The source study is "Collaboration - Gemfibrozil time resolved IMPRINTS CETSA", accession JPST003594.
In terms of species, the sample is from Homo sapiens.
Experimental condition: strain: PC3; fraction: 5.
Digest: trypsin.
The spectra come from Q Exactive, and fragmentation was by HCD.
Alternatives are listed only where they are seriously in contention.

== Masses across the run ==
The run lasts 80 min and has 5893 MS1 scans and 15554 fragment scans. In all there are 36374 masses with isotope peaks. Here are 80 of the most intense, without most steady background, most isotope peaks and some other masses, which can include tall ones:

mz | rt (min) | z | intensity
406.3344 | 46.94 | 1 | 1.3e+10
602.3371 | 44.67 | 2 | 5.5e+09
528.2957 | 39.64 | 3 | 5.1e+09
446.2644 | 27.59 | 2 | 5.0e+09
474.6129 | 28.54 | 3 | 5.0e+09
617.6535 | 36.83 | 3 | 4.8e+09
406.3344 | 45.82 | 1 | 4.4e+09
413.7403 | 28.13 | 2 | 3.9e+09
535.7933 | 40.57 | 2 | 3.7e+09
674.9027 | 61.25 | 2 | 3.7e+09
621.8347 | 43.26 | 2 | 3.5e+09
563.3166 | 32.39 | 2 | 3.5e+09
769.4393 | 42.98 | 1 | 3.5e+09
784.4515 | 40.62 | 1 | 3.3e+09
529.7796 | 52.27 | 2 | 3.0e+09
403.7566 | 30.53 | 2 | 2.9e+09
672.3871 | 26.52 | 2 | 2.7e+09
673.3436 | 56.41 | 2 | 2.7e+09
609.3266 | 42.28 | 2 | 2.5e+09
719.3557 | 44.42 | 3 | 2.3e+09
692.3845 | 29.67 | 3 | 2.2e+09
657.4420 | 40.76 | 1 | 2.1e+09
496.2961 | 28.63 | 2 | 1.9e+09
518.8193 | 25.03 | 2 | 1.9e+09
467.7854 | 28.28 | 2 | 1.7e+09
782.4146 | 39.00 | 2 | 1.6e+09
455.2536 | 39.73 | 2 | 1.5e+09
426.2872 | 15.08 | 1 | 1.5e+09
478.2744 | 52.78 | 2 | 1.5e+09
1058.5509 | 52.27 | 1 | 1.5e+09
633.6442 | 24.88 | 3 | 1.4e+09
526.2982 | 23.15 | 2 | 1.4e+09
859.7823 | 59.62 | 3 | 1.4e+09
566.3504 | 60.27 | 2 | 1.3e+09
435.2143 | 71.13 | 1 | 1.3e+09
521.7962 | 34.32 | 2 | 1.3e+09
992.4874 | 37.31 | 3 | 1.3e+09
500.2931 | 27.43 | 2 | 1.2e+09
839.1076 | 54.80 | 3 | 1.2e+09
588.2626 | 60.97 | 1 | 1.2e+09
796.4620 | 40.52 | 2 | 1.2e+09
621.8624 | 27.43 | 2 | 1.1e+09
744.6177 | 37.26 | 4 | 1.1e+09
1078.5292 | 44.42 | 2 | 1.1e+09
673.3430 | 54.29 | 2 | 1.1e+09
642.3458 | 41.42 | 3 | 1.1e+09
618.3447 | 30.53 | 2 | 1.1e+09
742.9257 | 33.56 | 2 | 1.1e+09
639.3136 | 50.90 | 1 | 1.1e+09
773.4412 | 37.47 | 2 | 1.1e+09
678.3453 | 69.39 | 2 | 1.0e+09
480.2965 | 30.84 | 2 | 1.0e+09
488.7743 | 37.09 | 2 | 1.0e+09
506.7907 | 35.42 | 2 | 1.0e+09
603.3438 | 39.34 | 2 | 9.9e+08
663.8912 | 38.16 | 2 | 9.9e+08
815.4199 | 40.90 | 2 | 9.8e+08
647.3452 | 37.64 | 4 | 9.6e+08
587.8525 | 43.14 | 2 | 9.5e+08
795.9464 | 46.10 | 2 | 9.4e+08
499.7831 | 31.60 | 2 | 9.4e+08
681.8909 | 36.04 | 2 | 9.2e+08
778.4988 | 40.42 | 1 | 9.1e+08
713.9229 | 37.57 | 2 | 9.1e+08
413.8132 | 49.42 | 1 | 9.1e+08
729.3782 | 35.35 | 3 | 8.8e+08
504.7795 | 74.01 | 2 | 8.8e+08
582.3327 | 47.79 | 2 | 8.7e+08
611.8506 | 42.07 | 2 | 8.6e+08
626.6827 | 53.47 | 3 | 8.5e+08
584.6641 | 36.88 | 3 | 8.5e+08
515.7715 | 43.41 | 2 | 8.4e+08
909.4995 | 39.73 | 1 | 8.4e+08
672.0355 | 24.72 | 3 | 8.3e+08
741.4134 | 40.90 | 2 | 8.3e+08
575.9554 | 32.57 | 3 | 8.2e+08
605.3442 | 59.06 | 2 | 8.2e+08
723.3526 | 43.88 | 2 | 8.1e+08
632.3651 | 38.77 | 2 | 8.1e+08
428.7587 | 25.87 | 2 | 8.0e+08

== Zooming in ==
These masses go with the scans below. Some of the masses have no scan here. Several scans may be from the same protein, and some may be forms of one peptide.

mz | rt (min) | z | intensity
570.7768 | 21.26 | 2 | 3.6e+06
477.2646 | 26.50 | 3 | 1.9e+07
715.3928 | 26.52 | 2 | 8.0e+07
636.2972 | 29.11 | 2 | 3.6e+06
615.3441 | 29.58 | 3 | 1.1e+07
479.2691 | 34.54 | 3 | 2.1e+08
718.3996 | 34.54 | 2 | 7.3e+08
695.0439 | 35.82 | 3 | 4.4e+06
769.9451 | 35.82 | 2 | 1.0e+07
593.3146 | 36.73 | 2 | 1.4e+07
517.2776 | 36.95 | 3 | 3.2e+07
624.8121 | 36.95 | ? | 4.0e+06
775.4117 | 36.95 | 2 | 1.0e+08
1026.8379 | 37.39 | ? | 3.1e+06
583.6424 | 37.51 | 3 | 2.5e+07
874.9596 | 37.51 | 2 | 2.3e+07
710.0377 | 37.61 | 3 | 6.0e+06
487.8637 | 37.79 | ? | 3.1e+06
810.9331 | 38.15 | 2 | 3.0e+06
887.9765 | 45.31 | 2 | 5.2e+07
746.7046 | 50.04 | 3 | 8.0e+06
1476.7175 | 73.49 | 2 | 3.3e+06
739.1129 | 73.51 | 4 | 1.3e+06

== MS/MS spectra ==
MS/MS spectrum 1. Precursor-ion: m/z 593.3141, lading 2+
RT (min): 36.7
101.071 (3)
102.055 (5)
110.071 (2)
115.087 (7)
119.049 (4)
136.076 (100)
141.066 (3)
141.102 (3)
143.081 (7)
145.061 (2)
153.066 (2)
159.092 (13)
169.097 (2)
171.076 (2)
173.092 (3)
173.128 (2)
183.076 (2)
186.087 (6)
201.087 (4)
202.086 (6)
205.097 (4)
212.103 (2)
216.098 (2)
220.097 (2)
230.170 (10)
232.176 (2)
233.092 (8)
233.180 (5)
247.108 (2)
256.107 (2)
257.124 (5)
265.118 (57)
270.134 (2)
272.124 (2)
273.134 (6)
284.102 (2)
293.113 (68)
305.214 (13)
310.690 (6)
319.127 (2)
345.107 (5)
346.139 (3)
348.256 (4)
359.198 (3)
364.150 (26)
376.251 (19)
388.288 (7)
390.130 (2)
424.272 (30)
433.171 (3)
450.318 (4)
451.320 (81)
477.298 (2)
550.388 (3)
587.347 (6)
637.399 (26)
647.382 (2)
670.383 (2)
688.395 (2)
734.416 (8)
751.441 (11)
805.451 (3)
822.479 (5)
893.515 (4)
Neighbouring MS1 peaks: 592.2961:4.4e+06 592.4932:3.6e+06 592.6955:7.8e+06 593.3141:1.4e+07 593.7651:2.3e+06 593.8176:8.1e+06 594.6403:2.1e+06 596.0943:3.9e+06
Peaks accounted for: E immonium at 102.06 | AA-CO internal at 115.09 | Y immonium at 136.08 | AA internal at 143.08 | W immonium at 159.09 | EA-CO internal at 173.09 | EA-H2O internal at 183.08 | AN internal at 186.09 | EA internal at 201.09 | AAN internal at 257.12 | a2 at 265.12 | EAA internal at 272.12 | b2 at 293.11 | intact tag at 305.21 | b3-H2O at 346.14 | b3 at 364.15 | y1 at 451.32 | y2 at 637.40 | y3-NH3 at 734.42 | y3 at 751.44 | y4-NH3 at 805.45 | y4 at 822.48 | y5 at 893.52
Top hit: YEAANWK[+304.2071] - very high
Protein: Proteasome subunit alpha type-6 (PSMA6, P60900)

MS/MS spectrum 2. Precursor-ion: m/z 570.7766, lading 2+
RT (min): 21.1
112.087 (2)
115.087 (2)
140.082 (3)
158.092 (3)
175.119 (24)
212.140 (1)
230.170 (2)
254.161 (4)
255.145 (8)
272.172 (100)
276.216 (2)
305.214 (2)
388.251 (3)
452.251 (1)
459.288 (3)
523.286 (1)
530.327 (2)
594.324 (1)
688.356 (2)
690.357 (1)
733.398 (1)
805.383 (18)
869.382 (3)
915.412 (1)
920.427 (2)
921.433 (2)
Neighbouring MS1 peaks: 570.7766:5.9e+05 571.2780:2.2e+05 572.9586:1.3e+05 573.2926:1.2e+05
Peaks accounted for: R-NH3 immonium at 112.09 | y1-NH3 at 158.09 | y1 at 175.12 | y2-H2O at 254.16 | y2-NH3 at 255.15 | y2 at 272.17 | intact tag at 305.21 | b1 at 452.25 | b2-CH4SO at 459.29 | b2 at 523.29 | b3-CH4SO at 530.33 | b3 at 594.32 | b4-CH4SO at 690.36 | b5-CH4SO at 805.38 | b5 at 869.38
Top hit: [+304.2071]-M[+15.9949]AAC[+57.0215]DPR - very high
Protein: Tubulin beta chain (TUBB, P07437) (or a close relative)

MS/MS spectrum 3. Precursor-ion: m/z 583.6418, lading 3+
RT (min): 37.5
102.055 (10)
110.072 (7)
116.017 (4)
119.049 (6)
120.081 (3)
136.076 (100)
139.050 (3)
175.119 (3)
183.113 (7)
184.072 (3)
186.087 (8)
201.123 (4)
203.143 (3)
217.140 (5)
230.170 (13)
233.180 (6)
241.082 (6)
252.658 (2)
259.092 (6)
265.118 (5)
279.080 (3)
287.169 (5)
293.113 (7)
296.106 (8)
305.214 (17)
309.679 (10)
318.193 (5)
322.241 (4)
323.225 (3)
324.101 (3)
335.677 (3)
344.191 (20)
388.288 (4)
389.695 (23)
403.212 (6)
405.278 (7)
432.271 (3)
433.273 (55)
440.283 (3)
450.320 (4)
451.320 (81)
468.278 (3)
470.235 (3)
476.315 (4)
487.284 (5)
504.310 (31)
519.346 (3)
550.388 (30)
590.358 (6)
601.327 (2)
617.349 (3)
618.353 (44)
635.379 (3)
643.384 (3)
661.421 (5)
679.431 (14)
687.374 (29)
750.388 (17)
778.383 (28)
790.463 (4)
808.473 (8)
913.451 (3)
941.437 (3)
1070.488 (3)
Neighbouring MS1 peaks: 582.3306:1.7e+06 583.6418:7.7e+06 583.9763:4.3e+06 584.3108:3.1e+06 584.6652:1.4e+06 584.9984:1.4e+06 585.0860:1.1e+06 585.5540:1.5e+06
Peaks accounted for: E immonium at 102.06 | Y immonium at 136.08 | AN internal at 186.09 | EE-H2O internal at 241.08 | EE internal at 259.09 | YE-CO internal at 265.12 | YE internal at 293.11 | C[+57.0215]Y-CO internal at 296.11 | intact tag at 305.21 | C[+57.0215]Y internal at 324.10 | a1 at 405.28 | b1 at 433.27 | y1 at 451.32 | a2 at 476.32 | b2-NH3 at 487.28 | b2 at 504.31 | y2 at 550.39 | a3 at 590.36 | b3-NH3 at 601.33 | b3 at 618.35 | y3-H2O at 661.42 | y3 at 679.43 | a4 at 750.39 | b4 at 778.38 | y4-H2O at 790.46 | y4 at 808.47 | b6 at 1070.49
Top hit: [+304.2071]-QANC[+57.0215]YEEVK[+304.2071] - very high
Protein: Cofilin-1 (CFL1, P23528)

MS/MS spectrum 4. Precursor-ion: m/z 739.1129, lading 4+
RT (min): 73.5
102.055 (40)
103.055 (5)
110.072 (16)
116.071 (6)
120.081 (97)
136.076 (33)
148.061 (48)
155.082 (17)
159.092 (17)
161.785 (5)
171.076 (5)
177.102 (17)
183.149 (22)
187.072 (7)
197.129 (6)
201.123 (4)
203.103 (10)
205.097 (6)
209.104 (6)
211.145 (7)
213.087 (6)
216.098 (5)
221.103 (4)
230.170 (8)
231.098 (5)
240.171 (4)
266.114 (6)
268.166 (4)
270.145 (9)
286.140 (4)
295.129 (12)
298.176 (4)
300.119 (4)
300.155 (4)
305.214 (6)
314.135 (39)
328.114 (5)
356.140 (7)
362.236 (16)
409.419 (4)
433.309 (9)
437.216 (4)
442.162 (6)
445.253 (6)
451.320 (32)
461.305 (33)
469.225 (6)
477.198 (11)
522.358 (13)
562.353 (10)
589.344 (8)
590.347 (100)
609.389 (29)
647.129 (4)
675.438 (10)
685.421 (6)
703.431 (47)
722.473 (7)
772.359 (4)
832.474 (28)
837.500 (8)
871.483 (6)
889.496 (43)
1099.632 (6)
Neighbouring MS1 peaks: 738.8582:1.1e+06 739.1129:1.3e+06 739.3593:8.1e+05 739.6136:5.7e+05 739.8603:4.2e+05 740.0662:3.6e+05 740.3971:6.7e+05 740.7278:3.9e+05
Peaks accounted for: E immonium at 102.06 | H immonium at 110.07 | F immonium at 120.08 | y1 at 148.06 | GP internal at 155.08 | W immonium at 159.09 | GF-CO internal at 177.10 | PL-CO internal at 183.15 | EG internal at 187.07 | LS internal at 201.12 | TE-CO internal at 203.10 | GF internal at 205.10 | AH internal at 209.10 | PL internal at 211.15 | TE-H2O internal at 213.09 | TN internal at 216.10 | TE internal at 231.10 | GPL internal at 268.17 | y2 at 295.13 | PLS internal at 298.18 | IEG internal at 300.16 | intact tag at 305.21 | AHM[+15.9949] internal at 356.14 | b1 at 362.24 | a2 at 433.31 | DIAH internal at 437.22 | b2 at 461.31 | IAHM[+15.9949] internal at 469.23 | a3 at 562.35 | b3 at 590.35 | a4 at 675.44 | b4-H2O at 685.42 | b4 at 703.43 | y7-CH4SO at 772.36 | b5 at 832.47 | b6-H2O at 871.48 | b6 at 889.50 | b8 at 1099.63
Top hit: [+304.2071]-GVEIEGPLSTETNWDIAHM[+15.9949]ISGFE as its M+1 isotope - moderate; alternatively [+304.2071]-GVEIEGPLSTETNW[+15.9949]DIAHMISGFE as its M+1 isotope - very low
The site of the modification is ambiguous.
Protein: Proteasome subunit beta type-4 (PSMB4, P28070)

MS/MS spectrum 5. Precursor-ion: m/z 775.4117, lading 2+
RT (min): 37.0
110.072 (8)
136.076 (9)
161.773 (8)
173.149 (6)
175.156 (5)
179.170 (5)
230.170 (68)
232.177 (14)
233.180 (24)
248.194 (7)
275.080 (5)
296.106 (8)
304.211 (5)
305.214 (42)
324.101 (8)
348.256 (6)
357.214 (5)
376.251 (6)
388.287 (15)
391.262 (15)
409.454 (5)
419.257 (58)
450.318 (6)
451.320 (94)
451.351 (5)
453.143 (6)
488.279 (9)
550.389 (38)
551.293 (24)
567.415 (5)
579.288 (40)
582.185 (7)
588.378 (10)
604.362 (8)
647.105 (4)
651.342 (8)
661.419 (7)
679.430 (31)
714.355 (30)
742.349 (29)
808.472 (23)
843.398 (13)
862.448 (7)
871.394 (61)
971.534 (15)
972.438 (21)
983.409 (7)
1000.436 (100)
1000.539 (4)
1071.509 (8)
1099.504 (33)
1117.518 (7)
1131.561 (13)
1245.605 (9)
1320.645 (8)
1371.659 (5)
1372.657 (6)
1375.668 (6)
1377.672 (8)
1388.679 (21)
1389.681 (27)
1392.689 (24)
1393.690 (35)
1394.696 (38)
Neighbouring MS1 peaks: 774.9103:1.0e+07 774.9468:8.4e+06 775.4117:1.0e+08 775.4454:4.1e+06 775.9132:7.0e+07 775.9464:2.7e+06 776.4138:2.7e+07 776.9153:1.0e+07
Relative to scan 3, the neutral mass is about 199.09 Da lighter. Shared peaks include scan 3's y1, y2, y3 and y4. Shifted by that mass: scan 3's b3 to 419.26 (b1 here), b4 to 579.29 (b2 here), b6 to 871.39 (b4 here).
Peaks accounted for: Y immonium at 136.08 | C[+57.0215]Y-CO internal at 296.11 | intact tag at 305.21 | C[+57.0215]Y internal at 324.10 | a1 at 391.26 | b1 at 419.26 | y1 at 451.32 | C[+57.0215]YE internal at 453.14 | y2 at 550.39 | a2 at 551.29 | b2 at 579.29 | C[+57.0215]YEE internal at 582.19 | y3-H2O at 661.42 | y3 at 679.43 | a3 at 714.36 | b3 at 742.35 | y4 at 808.47 | a4 at 843.40 | b4 at 871.39 | y5 at 971.53 | a5 at 972.44 | b5-NH3 at 983.41 | b5 at 1000.44 | a6 at 1071.51 | b6 at 1099.50 | y6 at 1131.56
Top hit: [+304.2071]-NC[+57.0215]YEEVK[+304.2071] - very high
Protein: Cofilin-1 (CFL1, P23528)

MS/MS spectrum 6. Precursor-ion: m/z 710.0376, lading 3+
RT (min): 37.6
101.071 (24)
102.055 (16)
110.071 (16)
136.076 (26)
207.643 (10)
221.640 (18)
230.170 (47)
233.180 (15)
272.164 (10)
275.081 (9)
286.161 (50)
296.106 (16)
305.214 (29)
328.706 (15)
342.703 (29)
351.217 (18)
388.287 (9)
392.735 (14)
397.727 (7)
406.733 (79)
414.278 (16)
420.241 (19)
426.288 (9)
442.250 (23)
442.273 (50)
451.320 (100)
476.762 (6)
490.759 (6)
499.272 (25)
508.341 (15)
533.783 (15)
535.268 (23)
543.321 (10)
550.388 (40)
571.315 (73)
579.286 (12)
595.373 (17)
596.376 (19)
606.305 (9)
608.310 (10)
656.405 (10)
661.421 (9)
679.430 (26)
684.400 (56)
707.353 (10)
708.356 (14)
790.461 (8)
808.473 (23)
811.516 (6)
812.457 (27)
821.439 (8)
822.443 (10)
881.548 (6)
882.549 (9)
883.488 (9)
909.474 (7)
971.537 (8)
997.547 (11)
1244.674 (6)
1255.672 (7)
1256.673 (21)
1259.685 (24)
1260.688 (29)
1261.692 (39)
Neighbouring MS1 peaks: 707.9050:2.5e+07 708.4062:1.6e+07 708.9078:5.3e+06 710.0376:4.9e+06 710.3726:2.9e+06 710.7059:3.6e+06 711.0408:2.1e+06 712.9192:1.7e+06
Relative to scan 3, the neutral mass is about 379.19 Da heavier. Recurring here: that scan's y1, y2, y3 and y4. Shifted by that mass: that scan's b1 to 812.46 (b4 here), b2 to 883.49 (b5 here).
Peaks accounted for: Q immonium at 101.07 | E immonium at 102.06 | H immonium at 110.07 | Y immonium at 136.08 | b1(2+) at 221.64 | NC[+57.0215] internal at 275.08 | b2(2+) at 286.16 | intact tag at 305.21 | b3(2+) at 342.70 | b4-H2O(2+) at 397.73 | b4(2+) at 406.73 | a1 at 414.28 | b5(2+) at 442.25 | b1 at 442.27 | y1 at 451.32 | b6-NH3(2+) at 490.76 | b6(2+) at 499.27 | a2 at 543.32 | y2 at 550.39 | b2 at 571.32 | b7(2+) at 579.29 | a3 at 656.41 | y3-H2O at 661.42 | y3 at 679.43 | b3 at 684.40 | y4-H2O at 790.46 | y4 at 808.47 | b4 at 812.46 | b5 at 883.49 | y5 at 971.54
Top hit: [+304.2071]-HELQANC[+57.0215]YEEVK[+304.2071] - very high
Protein: Cofilin-1 (CFL1, P23528)

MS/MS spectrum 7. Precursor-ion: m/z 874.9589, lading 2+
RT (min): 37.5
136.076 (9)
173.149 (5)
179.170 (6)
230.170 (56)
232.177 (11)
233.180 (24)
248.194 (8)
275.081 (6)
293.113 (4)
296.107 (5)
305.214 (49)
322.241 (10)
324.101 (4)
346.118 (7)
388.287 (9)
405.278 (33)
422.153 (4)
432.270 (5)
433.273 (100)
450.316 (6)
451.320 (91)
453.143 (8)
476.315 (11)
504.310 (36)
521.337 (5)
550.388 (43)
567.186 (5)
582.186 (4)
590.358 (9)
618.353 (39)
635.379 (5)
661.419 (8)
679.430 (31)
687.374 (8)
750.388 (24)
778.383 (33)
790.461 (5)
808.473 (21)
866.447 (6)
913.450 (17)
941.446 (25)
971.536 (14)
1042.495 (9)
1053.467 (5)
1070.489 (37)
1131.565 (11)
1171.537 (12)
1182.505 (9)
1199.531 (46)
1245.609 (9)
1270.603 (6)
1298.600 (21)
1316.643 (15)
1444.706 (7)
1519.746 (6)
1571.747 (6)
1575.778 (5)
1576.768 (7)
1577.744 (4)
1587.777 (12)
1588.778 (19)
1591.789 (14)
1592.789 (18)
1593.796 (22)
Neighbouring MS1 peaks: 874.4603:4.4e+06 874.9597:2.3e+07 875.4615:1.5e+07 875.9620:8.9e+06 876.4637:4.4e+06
The same neutral mass as scan 3, at another charge and at about the same time. Shared peaks include scan 3's b2, b3, b4, b6, y1, y2, y3 and y4.
Peaks accounted for: Y immonium at 136.08 | NC[+57.0215] internal at 275.08 | YE internal at 293.11 | C[+57.0215]Y-CO internal at 296.11 | intact tag at 305.21 | C[+57.0215]Y internal at 324.10 | ANC[+57.0215] internal at 346.12 | a1 at 405.28 | YEE internal at 422.15 | b1 at 433.27 | y1 at 451.32 | C[+57.0215]YE internal at 453.14 | a2 at 476.32 | b2 at 504.31 | y2 at 550.39 | NC[+57.0215]YE internal at 567.19 | C[+57.0215]YEE internal at 582.19 | a3 at 590.36 | b3 at 618.35 | y3-H2O at 661.42 | y3 at 679.43 | a4 at 750.39 | b4 at 778.38 | y4-H2O at 790.46 | y4 at 808.47 | precursor-NH3(2+) at 866.45 | a5 at 913.45 | b5 at 941.45 | y5 at 971.54 | a6 at 1042.50 | b6-NH3 at 1053.47 | b6 at 1070.49 | y6 at 1131.57 | a7 at 1171.54 | b7-NH3 at 1182.51 | b7 at 1199.53 | y7 at 1245.61 | a8 at 1270.60 | b8 at 1298.60 | y8 at 1316.64
Top hit: [+304.2071]-QANC[+57.0215]YEEVK[+304.2071] - very high
Protein: Cofilin-1 (CFL1, P23528)

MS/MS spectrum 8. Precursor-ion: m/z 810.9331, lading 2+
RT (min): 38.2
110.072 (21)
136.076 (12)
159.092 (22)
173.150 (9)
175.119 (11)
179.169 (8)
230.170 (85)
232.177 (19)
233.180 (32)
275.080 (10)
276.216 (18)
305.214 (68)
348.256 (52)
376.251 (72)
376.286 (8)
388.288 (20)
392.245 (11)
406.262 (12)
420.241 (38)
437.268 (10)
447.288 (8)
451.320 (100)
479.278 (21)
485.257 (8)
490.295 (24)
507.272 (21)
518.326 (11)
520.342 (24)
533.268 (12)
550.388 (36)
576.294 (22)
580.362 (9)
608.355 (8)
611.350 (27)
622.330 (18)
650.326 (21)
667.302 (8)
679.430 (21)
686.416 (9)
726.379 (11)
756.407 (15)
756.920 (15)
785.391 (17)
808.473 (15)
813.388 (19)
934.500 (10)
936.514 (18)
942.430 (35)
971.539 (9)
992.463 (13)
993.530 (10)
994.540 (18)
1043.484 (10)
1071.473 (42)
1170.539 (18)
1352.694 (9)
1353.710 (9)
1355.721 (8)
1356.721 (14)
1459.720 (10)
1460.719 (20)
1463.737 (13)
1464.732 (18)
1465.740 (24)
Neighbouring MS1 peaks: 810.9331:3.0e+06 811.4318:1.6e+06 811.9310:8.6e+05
Against scan 5, the neutral mass is about 71.04 Da heavier. The peaks in common include that scan's y1, y2, y3, y4 and y5. Shifted by that mass: scan 5's b1 to 490.30 (b2 here), b2 to 650.33 (b3 here), b3 to 813.39 (b4 here), b4 to 942.43 (b5 here), b5 to 1071.47 (b6 here).
Peaks accounted for: Y immonium at 136.08 | intact tag at 305.21 | a1 at 348.26 | b1 at 376.25 | y1 at 451.32 | b2 at 490.30 | y2 at 550.39 | a3 at 622.33 | b3 at 650.33 | y3 at 679.43 | a4 at 785.39 | y4 at 808.47 | b4 at 813.39 | b5 at 942.43 | y5 at 971.54 | a6 at 1043.48 | b6 at 1071.47 | b7 at 1170.54
Top hit: [+304.2071]-ANC[+57.0215]YEEVK[+304.2071] - very high
Protein: Cofilin-1 (CFL1, P23528)

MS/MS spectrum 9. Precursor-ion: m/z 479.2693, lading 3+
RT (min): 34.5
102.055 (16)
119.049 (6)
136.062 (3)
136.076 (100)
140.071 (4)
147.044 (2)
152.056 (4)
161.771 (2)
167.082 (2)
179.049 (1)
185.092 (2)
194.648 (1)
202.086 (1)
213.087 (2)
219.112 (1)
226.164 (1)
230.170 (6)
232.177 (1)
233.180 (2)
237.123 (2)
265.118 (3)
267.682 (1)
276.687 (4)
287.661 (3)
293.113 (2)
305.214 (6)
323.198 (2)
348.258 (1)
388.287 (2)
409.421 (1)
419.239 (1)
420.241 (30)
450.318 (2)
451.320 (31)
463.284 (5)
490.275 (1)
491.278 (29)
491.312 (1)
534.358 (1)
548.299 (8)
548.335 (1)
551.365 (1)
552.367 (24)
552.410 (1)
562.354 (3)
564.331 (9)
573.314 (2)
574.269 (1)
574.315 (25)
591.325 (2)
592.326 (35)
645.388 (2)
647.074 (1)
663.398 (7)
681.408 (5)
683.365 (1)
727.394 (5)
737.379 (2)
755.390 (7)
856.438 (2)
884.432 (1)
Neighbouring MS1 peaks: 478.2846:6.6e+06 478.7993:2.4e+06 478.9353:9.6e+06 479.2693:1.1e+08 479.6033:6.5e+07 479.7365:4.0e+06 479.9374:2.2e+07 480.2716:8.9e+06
Peaks accounted for: E immonium at 102.06 | Y immonium at 136.08 | y1(2+) at 226.16 | TY-CO internal at 237.12 | TY internal at 265.12 | y2-H2O(2+) at 267.68 | y2(2+) at 276.69 | YE internal at 293.11 | intact tag at 305.21 | b1 at 420.24 | y1 at 451.32 | a2 at 463.28 | b2 at 491.28 | y2-H2O at 534.36 | y2 at 552.37 | a3 at 564.33 | b3-H2O at 574.32 | b3 at 592.33 | y3-H2O at 663.40 | y3 at 681.41 | a4 at 727.39 | b4-H2O at 737.38 | b4 at 755.39 | a5 at 856.44 | b5 at 884.43
Top hit: [+304.2071]-DATYETK[+304.2071] - very high
Protein: Cofilin-1 (CFL1, P23528) (or a close relative)

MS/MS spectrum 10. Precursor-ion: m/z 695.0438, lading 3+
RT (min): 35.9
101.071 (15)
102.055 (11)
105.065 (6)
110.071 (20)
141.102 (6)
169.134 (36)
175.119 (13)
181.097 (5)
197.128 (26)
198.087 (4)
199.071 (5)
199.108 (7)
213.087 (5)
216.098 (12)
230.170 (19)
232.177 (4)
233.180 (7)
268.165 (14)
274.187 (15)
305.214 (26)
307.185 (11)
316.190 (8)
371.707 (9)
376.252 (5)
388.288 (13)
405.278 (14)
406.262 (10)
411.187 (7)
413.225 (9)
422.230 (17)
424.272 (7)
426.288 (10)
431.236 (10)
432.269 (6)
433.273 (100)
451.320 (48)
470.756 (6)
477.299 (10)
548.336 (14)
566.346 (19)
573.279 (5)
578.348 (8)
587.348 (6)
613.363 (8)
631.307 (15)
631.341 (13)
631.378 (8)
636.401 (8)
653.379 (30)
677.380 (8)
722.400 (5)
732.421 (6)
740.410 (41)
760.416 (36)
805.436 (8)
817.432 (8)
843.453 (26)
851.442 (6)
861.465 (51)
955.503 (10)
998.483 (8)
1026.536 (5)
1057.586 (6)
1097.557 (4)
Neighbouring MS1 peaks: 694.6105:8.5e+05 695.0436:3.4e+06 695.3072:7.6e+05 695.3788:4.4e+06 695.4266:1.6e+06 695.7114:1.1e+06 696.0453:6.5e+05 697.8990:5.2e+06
Peaks accounted for: Q immonium at 101.07 | E immonium at 102.06 | PV-CO internal at 169.13 | PT-H2O internal at 181.10 | PV internal at 197.13 | SQ-H2O internal at 198.09 | PT internal at 199.11 | SQ internal at 216.10 | PVA internal at 268.17 | intact tag at 305.21 | a1 at 405.28 | b1 at 433.27 | y1 at 451.32 | y2-H2O at 548.34 | y2 at 566.35 | b3-H2O at 613.36 | b3 at 631.38 | y3 at 653.38 | y4-H2O at 722.40 | a4 at 732.42 | y4 at 740.41 | b4 at 760.42 | b5-H2O at 843.45 | y5-NH3 at 851.44 | b5 at 861.47 | y6 at 955.50 | y7 at 1026.54 | b7 at 1057.59
Top hit: [+304.2071]-QPTETPVASQSSDK[+304.2071] - very high
Protein: Cell division cycle-associated protein 3 (CDCA3, Q99618)

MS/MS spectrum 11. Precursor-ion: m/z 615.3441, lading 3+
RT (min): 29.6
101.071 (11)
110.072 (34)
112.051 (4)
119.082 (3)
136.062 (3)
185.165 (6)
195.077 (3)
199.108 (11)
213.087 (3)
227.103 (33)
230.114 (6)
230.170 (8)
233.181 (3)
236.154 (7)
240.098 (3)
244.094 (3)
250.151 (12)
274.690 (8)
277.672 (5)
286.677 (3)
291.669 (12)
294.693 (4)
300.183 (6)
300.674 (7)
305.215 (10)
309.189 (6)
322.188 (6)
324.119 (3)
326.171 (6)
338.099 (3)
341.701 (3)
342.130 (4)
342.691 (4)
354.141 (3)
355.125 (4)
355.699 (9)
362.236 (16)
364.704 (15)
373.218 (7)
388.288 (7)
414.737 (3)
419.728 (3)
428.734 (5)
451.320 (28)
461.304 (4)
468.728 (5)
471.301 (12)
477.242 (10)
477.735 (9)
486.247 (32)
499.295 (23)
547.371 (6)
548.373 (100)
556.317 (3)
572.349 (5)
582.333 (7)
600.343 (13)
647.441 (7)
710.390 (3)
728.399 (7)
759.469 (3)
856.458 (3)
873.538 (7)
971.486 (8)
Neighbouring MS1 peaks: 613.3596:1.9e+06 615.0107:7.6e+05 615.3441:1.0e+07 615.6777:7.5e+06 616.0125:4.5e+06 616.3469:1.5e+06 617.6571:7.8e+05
Peaks accounted for: Q immonium at 101.07 | H immonium at 110.07 | PE-CO internal at 199.11 | DP internal at 213.09 | PE internal at 227.10 | TQ internal at 230.11 | QD internal at 244.09 | b2(2+) at 250.15 | y2(2+) at 274.69 | b3-H2O(2+) at 291.67 | b3(2+) at 300.67 | intact tag at 305.22 | DPE-H2O internal at 324.12 | PEV internal at 326.17 | DPE internal at 342.13 | b4-H2O(2+) at 355.70 | b1 at 362.24 | b4(2+) at 364.70 | b5-H2O(2+) at 419.73 | b5(2+) at 428.73 | y1 at 451.32 | a2 at 471.30 | b6-H2O(2+) at 477.24 | b6-NH3(2+) at 477.74 | b6(2+) at 486.25 | b2 at 499.30 | y2 at 548.37 | a3 at 572.35 | b3-H2O at 582.33 | b3 at 600.34 | y3 at 647.44 | b4-H2O at 710.39 | b4 at 728.40 | b5 at 856.46 | y5 at 873.54 | b6 at 971.49
Top hit: [+304.2071]-GHTQQDPEVPK[+304.2071] - very high
Protein: Interferon-induced 35 kDa protein (IFI35, P80217)

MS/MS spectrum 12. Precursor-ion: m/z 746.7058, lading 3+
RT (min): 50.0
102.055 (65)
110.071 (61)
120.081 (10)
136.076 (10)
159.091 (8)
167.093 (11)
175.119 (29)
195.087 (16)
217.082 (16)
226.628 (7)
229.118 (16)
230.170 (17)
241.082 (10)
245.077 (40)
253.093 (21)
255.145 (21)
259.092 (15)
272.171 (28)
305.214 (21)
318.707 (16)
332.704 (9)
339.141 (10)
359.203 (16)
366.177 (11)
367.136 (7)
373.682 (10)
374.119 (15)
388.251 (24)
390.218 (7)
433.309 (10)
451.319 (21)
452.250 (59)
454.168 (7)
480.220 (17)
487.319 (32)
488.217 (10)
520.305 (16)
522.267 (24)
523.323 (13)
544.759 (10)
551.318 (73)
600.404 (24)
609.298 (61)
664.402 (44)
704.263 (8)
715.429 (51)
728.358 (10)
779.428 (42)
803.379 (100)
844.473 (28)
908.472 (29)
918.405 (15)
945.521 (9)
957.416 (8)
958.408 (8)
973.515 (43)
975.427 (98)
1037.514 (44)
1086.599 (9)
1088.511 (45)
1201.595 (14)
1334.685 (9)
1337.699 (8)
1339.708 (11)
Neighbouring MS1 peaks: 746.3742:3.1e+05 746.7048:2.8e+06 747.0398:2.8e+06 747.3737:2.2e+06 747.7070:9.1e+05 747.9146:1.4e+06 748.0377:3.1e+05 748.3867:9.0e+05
Peaks accounted for: E immonium at 102.06 | H immonium at 110.07 | Y immonium at 136.08 | GH-CO internal at 167.09 | y1 at 175.12 | GH internal at 195.09 | DE-CO internal at 217.08 | ID internal at 229.12 | EE-H2O internal at 241.08 | DE internal at 245.08 | y2-NH3 at 255.15 | EE internal at 259.09 | y2 at 272.17 | intact tag at 305.21 | y3 at 359.20 | GDGH internal at 367.14 | y6(2+) at 373.68 | DEE internal at 374.12 | b1 at 452.25 | b2-CH4SO at 487.32 | y9(2+) at 488.22 | y4 at 522.27 | a2 at 523.32 | y10(2+) at 544.76 | b2 at 551.32 | b3-CH4SO at 600.40 | y5 at 609.30 | b3 at 664.40 | b4-CH4SO at 715.43 | b4 at 779.43 | y7 at 803.38 | b5-CH4SO at 844.47 | b5 at 908.47 | y8 at 918.41 | y9-H2O at 957.42 | y9-NH3 at 958.41 | b6-CH4SO at 973.52 | y9 at 975.43 | b6 at 1037.51 | b7-CH4SO at 1086.60 | y10 at 1088.51 | y11 at 1201.60
Top hit: [+304.2071]-M[+15.9949]VIDEELLGDGHSYSPR - very high
Protein: Proteasome subunit beta type-4 (PSMB4, P28070)

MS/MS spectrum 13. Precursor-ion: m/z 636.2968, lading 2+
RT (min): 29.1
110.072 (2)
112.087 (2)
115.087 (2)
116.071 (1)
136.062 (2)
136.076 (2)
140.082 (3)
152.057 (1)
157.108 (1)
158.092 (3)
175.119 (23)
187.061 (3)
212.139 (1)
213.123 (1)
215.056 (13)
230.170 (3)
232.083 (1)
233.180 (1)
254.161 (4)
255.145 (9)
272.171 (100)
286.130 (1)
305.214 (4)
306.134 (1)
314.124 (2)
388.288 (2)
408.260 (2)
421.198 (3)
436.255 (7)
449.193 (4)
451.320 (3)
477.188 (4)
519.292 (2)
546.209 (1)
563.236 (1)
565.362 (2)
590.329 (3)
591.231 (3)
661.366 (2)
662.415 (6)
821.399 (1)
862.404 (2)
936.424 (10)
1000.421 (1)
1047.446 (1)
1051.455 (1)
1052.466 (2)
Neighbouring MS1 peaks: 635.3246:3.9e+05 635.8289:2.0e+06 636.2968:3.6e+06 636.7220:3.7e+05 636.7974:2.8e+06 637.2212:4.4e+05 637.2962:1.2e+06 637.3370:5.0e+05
Peaks accounted for: R-NH3 immonium at 112.09 | y1-H2O at 157.11 | y1-NH3 at 158.09 | y1 at 175.12 | y2-H2O at 254.16 | y2-NH3 at 255.15 | y2 at 272.17 | intact tag at 305.21 | a1 at 408.26 | b1 at 436.26 | b2-CH4SO at 519.29 | b3-CH4SO at 590.33 | b4-CH4SO at 661.37 | b5-CH4SO at 821.40 | b6-CH4SO at 936.42 | b6 at 1000.42
Top hit: [+304.2071]-MM[+15.9949]AAC[+57.0215]DPR - low
Protein: Tubulin beta chain (TUBB, P07437) (or a close relative), if the peptide is right

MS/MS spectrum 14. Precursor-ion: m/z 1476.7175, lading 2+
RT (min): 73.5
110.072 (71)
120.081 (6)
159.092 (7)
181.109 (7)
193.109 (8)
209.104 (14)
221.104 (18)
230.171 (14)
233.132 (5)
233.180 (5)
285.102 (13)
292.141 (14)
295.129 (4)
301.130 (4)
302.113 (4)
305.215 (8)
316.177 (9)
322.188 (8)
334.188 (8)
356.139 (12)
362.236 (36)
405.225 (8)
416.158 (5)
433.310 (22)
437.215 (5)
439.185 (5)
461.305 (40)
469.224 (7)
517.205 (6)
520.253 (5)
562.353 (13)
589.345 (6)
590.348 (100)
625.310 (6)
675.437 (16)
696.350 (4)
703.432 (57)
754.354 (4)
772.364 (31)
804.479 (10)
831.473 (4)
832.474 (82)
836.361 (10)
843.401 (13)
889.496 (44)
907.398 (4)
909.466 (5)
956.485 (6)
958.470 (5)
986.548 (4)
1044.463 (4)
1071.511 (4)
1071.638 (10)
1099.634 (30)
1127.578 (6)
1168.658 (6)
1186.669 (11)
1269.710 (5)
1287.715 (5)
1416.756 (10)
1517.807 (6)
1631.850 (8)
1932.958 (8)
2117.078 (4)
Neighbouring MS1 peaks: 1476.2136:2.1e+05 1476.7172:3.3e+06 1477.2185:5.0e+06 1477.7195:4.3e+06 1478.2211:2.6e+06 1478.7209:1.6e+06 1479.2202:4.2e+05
Peaks accounted for: H immonium at 110.07 | F immonium at 120.08 | W immonium at 159.09 | AH-CO internal at 181.11 | AH internal at 209.10 | HM[+15.9949] internal at 285.10 | y2 at 295.13 | NW internal at 301.13 | WD internal at 302.11 | intact tag at 305.22 | IAH internal at 322.19 | AHM[+15.9949] internal at 356.14 | b1 at 362.24 | NWD internal at 416.16 | a2 at 433.31 | DIAH internal at 437.22 | y4 at 439.19 | b2 at 461.31 | IAHM[+15.9949] internal at 469.22 | TNWD internal at 517.21 | a3 at 562.35 | b3 at 590.35 | a4 at 675.44 | b4 at 703.43 | y7-CH4SO at 772.36 | a5 at 804.48 | b5 at 832.47 | y7 at 836.36 | y8-CH4SO at 843.40 | b6 at 889.50 | y8 at 907.40 | y9-CH4SO at 956.49 | b7 at 986.55 | y10-CH4SO at 1071.51 | a8 at 1071.64 | b8 at 1099.63 | b18(2+) at 1127.58 | b9-H2O at 1168.66 | b9 at 1186.67 | b10-H2O at 1269.71 | b10 at 1287.72 | b11 at 1416.76 | b12 at 1517.81 | b13 at 1631.85 | b15 at 1932.96 | b17 at 2117.08
Top hit: [+304.2071]-GVEIEGPLSTETNWDIAHM[+15.9949]ISGFE - very high
Protein: Proteasome subunit beta type-4 (PSMB4, P28070)

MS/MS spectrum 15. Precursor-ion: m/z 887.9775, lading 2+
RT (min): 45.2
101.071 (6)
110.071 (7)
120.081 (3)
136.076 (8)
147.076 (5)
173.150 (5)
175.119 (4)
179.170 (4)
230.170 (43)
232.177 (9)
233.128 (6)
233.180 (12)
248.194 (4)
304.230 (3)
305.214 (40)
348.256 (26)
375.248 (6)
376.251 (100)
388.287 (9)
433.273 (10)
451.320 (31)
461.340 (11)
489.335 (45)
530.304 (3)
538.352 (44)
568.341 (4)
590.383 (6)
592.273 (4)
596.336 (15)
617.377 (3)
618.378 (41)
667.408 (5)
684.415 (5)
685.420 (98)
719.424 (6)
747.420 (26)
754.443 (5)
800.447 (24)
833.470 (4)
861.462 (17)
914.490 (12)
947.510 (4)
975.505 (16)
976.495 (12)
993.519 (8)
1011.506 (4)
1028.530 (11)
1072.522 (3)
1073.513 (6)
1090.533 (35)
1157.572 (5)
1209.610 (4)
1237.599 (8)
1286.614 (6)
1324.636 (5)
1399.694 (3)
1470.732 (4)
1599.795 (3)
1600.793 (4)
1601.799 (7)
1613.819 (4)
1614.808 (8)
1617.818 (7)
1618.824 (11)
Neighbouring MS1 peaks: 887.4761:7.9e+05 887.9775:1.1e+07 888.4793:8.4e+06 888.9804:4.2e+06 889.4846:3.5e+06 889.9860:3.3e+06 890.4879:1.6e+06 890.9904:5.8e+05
Peaks accounted for: nothing assigned
Top hit: unassigned

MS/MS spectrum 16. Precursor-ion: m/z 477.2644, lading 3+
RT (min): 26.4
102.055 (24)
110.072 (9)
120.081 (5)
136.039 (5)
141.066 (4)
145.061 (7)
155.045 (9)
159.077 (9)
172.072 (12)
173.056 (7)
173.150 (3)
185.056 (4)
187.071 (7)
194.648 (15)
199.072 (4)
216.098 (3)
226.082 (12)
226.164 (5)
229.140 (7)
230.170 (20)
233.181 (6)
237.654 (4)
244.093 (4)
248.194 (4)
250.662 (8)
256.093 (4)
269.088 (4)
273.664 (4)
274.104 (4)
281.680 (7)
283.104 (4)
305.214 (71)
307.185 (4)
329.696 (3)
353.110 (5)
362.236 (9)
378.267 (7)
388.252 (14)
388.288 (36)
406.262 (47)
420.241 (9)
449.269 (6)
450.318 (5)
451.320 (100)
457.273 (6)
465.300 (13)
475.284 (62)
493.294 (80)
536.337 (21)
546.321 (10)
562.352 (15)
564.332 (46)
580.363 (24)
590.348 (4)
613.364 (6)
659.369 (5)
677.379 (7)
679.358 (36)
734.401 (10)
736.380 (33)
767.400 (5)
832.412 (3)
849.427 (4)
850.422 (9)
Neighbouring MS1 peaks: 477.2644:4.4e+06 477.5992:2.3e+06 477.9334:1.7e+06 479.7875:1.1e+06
Peaks accounted for: E immonium at 102.06 | SA-H2O internal at 141.07 | DG-CO internal at 145.06 | SA internal at 159.08 | GN internal at 172.07 | DG internal at 173.06 | AD internal at 187.07 | NE-CO internal at 216.10 | NE-H2O internal at 226.08 | y1(2+) at 226.16 | NE internal at 244.09 | SAD-H2O internal at 256.09 | SAD internal at 274.10 | y2-H2O(2+) at 281.68 | intact tag at 305.21 | a1 at 378.27 | b1 at 406.26 | y1 at 451.32 | a2 at 465.30 | b2-H2O at 475.28 | b2 at 493.29 | a3 at 536.34 | b3-H2O at 546.32 | y2-H2O at 562.35 | b3 at 564.33 | y2 at 580.36 | y3-NH3 at 677.38 | b4 at 679.36 | y4-NH3 at 734.40 | b5 at 736.38 | b6-H2O at 832.41 | y5-NH3 at 849.43 | b6 at 850.42
Top hit: [+304.2071]-TSADGNEK[+304.2071] - very high
Protein: 14-3-3 protein gamma (YWHAG, P61981)

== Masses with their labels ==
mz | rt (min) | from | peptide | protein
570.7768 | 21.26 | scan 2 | [+304.2071]-M[+15.9949]AAC[+57.0215]DPR | TUBB (or a close relative)
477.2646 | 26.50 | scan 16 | [+304.2071]-TSADGNEK[+304.2071] | YWHAG
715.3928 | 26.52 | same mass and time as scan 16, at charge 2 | [+304.2071]-TSADGNEK[+304.2071] | YWHAG
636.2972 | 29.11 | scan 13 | [+304.2071]-MM[+15.9949]AAC[+57.0215]DPR (only a guess) | TUBB (or a close relative), if the peptide is right
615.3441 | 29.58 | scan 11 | [+304.2071]-GHTQQDPEVPK[+304.2071] | IFI35
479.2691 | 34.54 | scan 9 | [+304.2071]-DATYETK[+304.2071] | CFL1 (or a close relative)
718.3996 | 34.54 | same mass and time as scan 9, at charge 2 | [+304.2071]-DATYETK[+304.2071] | CFL1 (or a close relative)
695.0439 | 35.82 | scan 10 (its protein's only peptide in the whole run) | [+304.2071]-QPTETPVASQSSDK[+304.2071] | CDCA3 (rests on one peptide)
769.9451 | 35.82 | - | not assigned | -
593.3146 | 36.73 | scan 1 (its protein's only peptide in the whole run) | YEAANWK[+304.2071] | PSMA6 (rests on one peptide)
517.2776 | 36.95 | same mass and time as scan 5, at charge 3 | [+304.2071]-NC[+57.0215]YEEVK[+304.2071] | CFL1
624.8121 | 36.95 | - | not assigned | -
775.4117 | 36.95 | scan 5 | [+304.2071]-NC[+57.0215]YEEVK[+304.2071] | CFL1
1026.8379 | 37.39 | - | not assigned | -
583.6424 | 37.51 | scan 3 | [+304.2071]-QANC[+57.0215]YEEVK[+304.2071] | CFL1
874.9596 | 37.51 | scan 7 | [+304.2071]-QANC[+57.0215]YEEVK[+304.2071] | CFL1
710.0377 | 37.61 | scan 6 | [+304.2071]-HELQANC[+57.0215]YEEVK[+304.2071] | CFL1
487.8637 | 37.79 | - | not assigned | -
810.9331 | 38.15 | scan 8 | [+304.2071]-ANC[+57.0215]YEEVK[+304.2071] | CFL1
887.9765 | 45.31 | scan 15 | not assigned | -
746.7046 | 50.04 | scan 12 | [+304.2071]-M[+15.9949]VIDEELLGDGHSYSPR | PSMB4
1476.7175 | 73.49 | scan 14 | [+304.2071]-GVEIEGPLSTETNWDIAHM[+15.9949]ISGFE | PSMB4
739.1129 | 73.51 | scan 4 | [+304.2071]-GVEIEGPLSTETNWDIAHM[+15.9949]ISGFE as its M+1 isotope (site uncertain) | PSMB4

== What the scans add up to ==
- Scans 3, 5, 6, 7, 8 and 9: 5 peptides of Cofilin-1 (CFL1, P23528). These scans cover residues 86-92 and 133-144 of its 166 residues. 1 of the peptides could also come from a close relative.
- Scans 4, 12 and 14: 2 peptides of Proteasome subunit beta type-4 (PSMB4, P28070). These scans cover residues 115-131 and 241-264 of its 264 residues.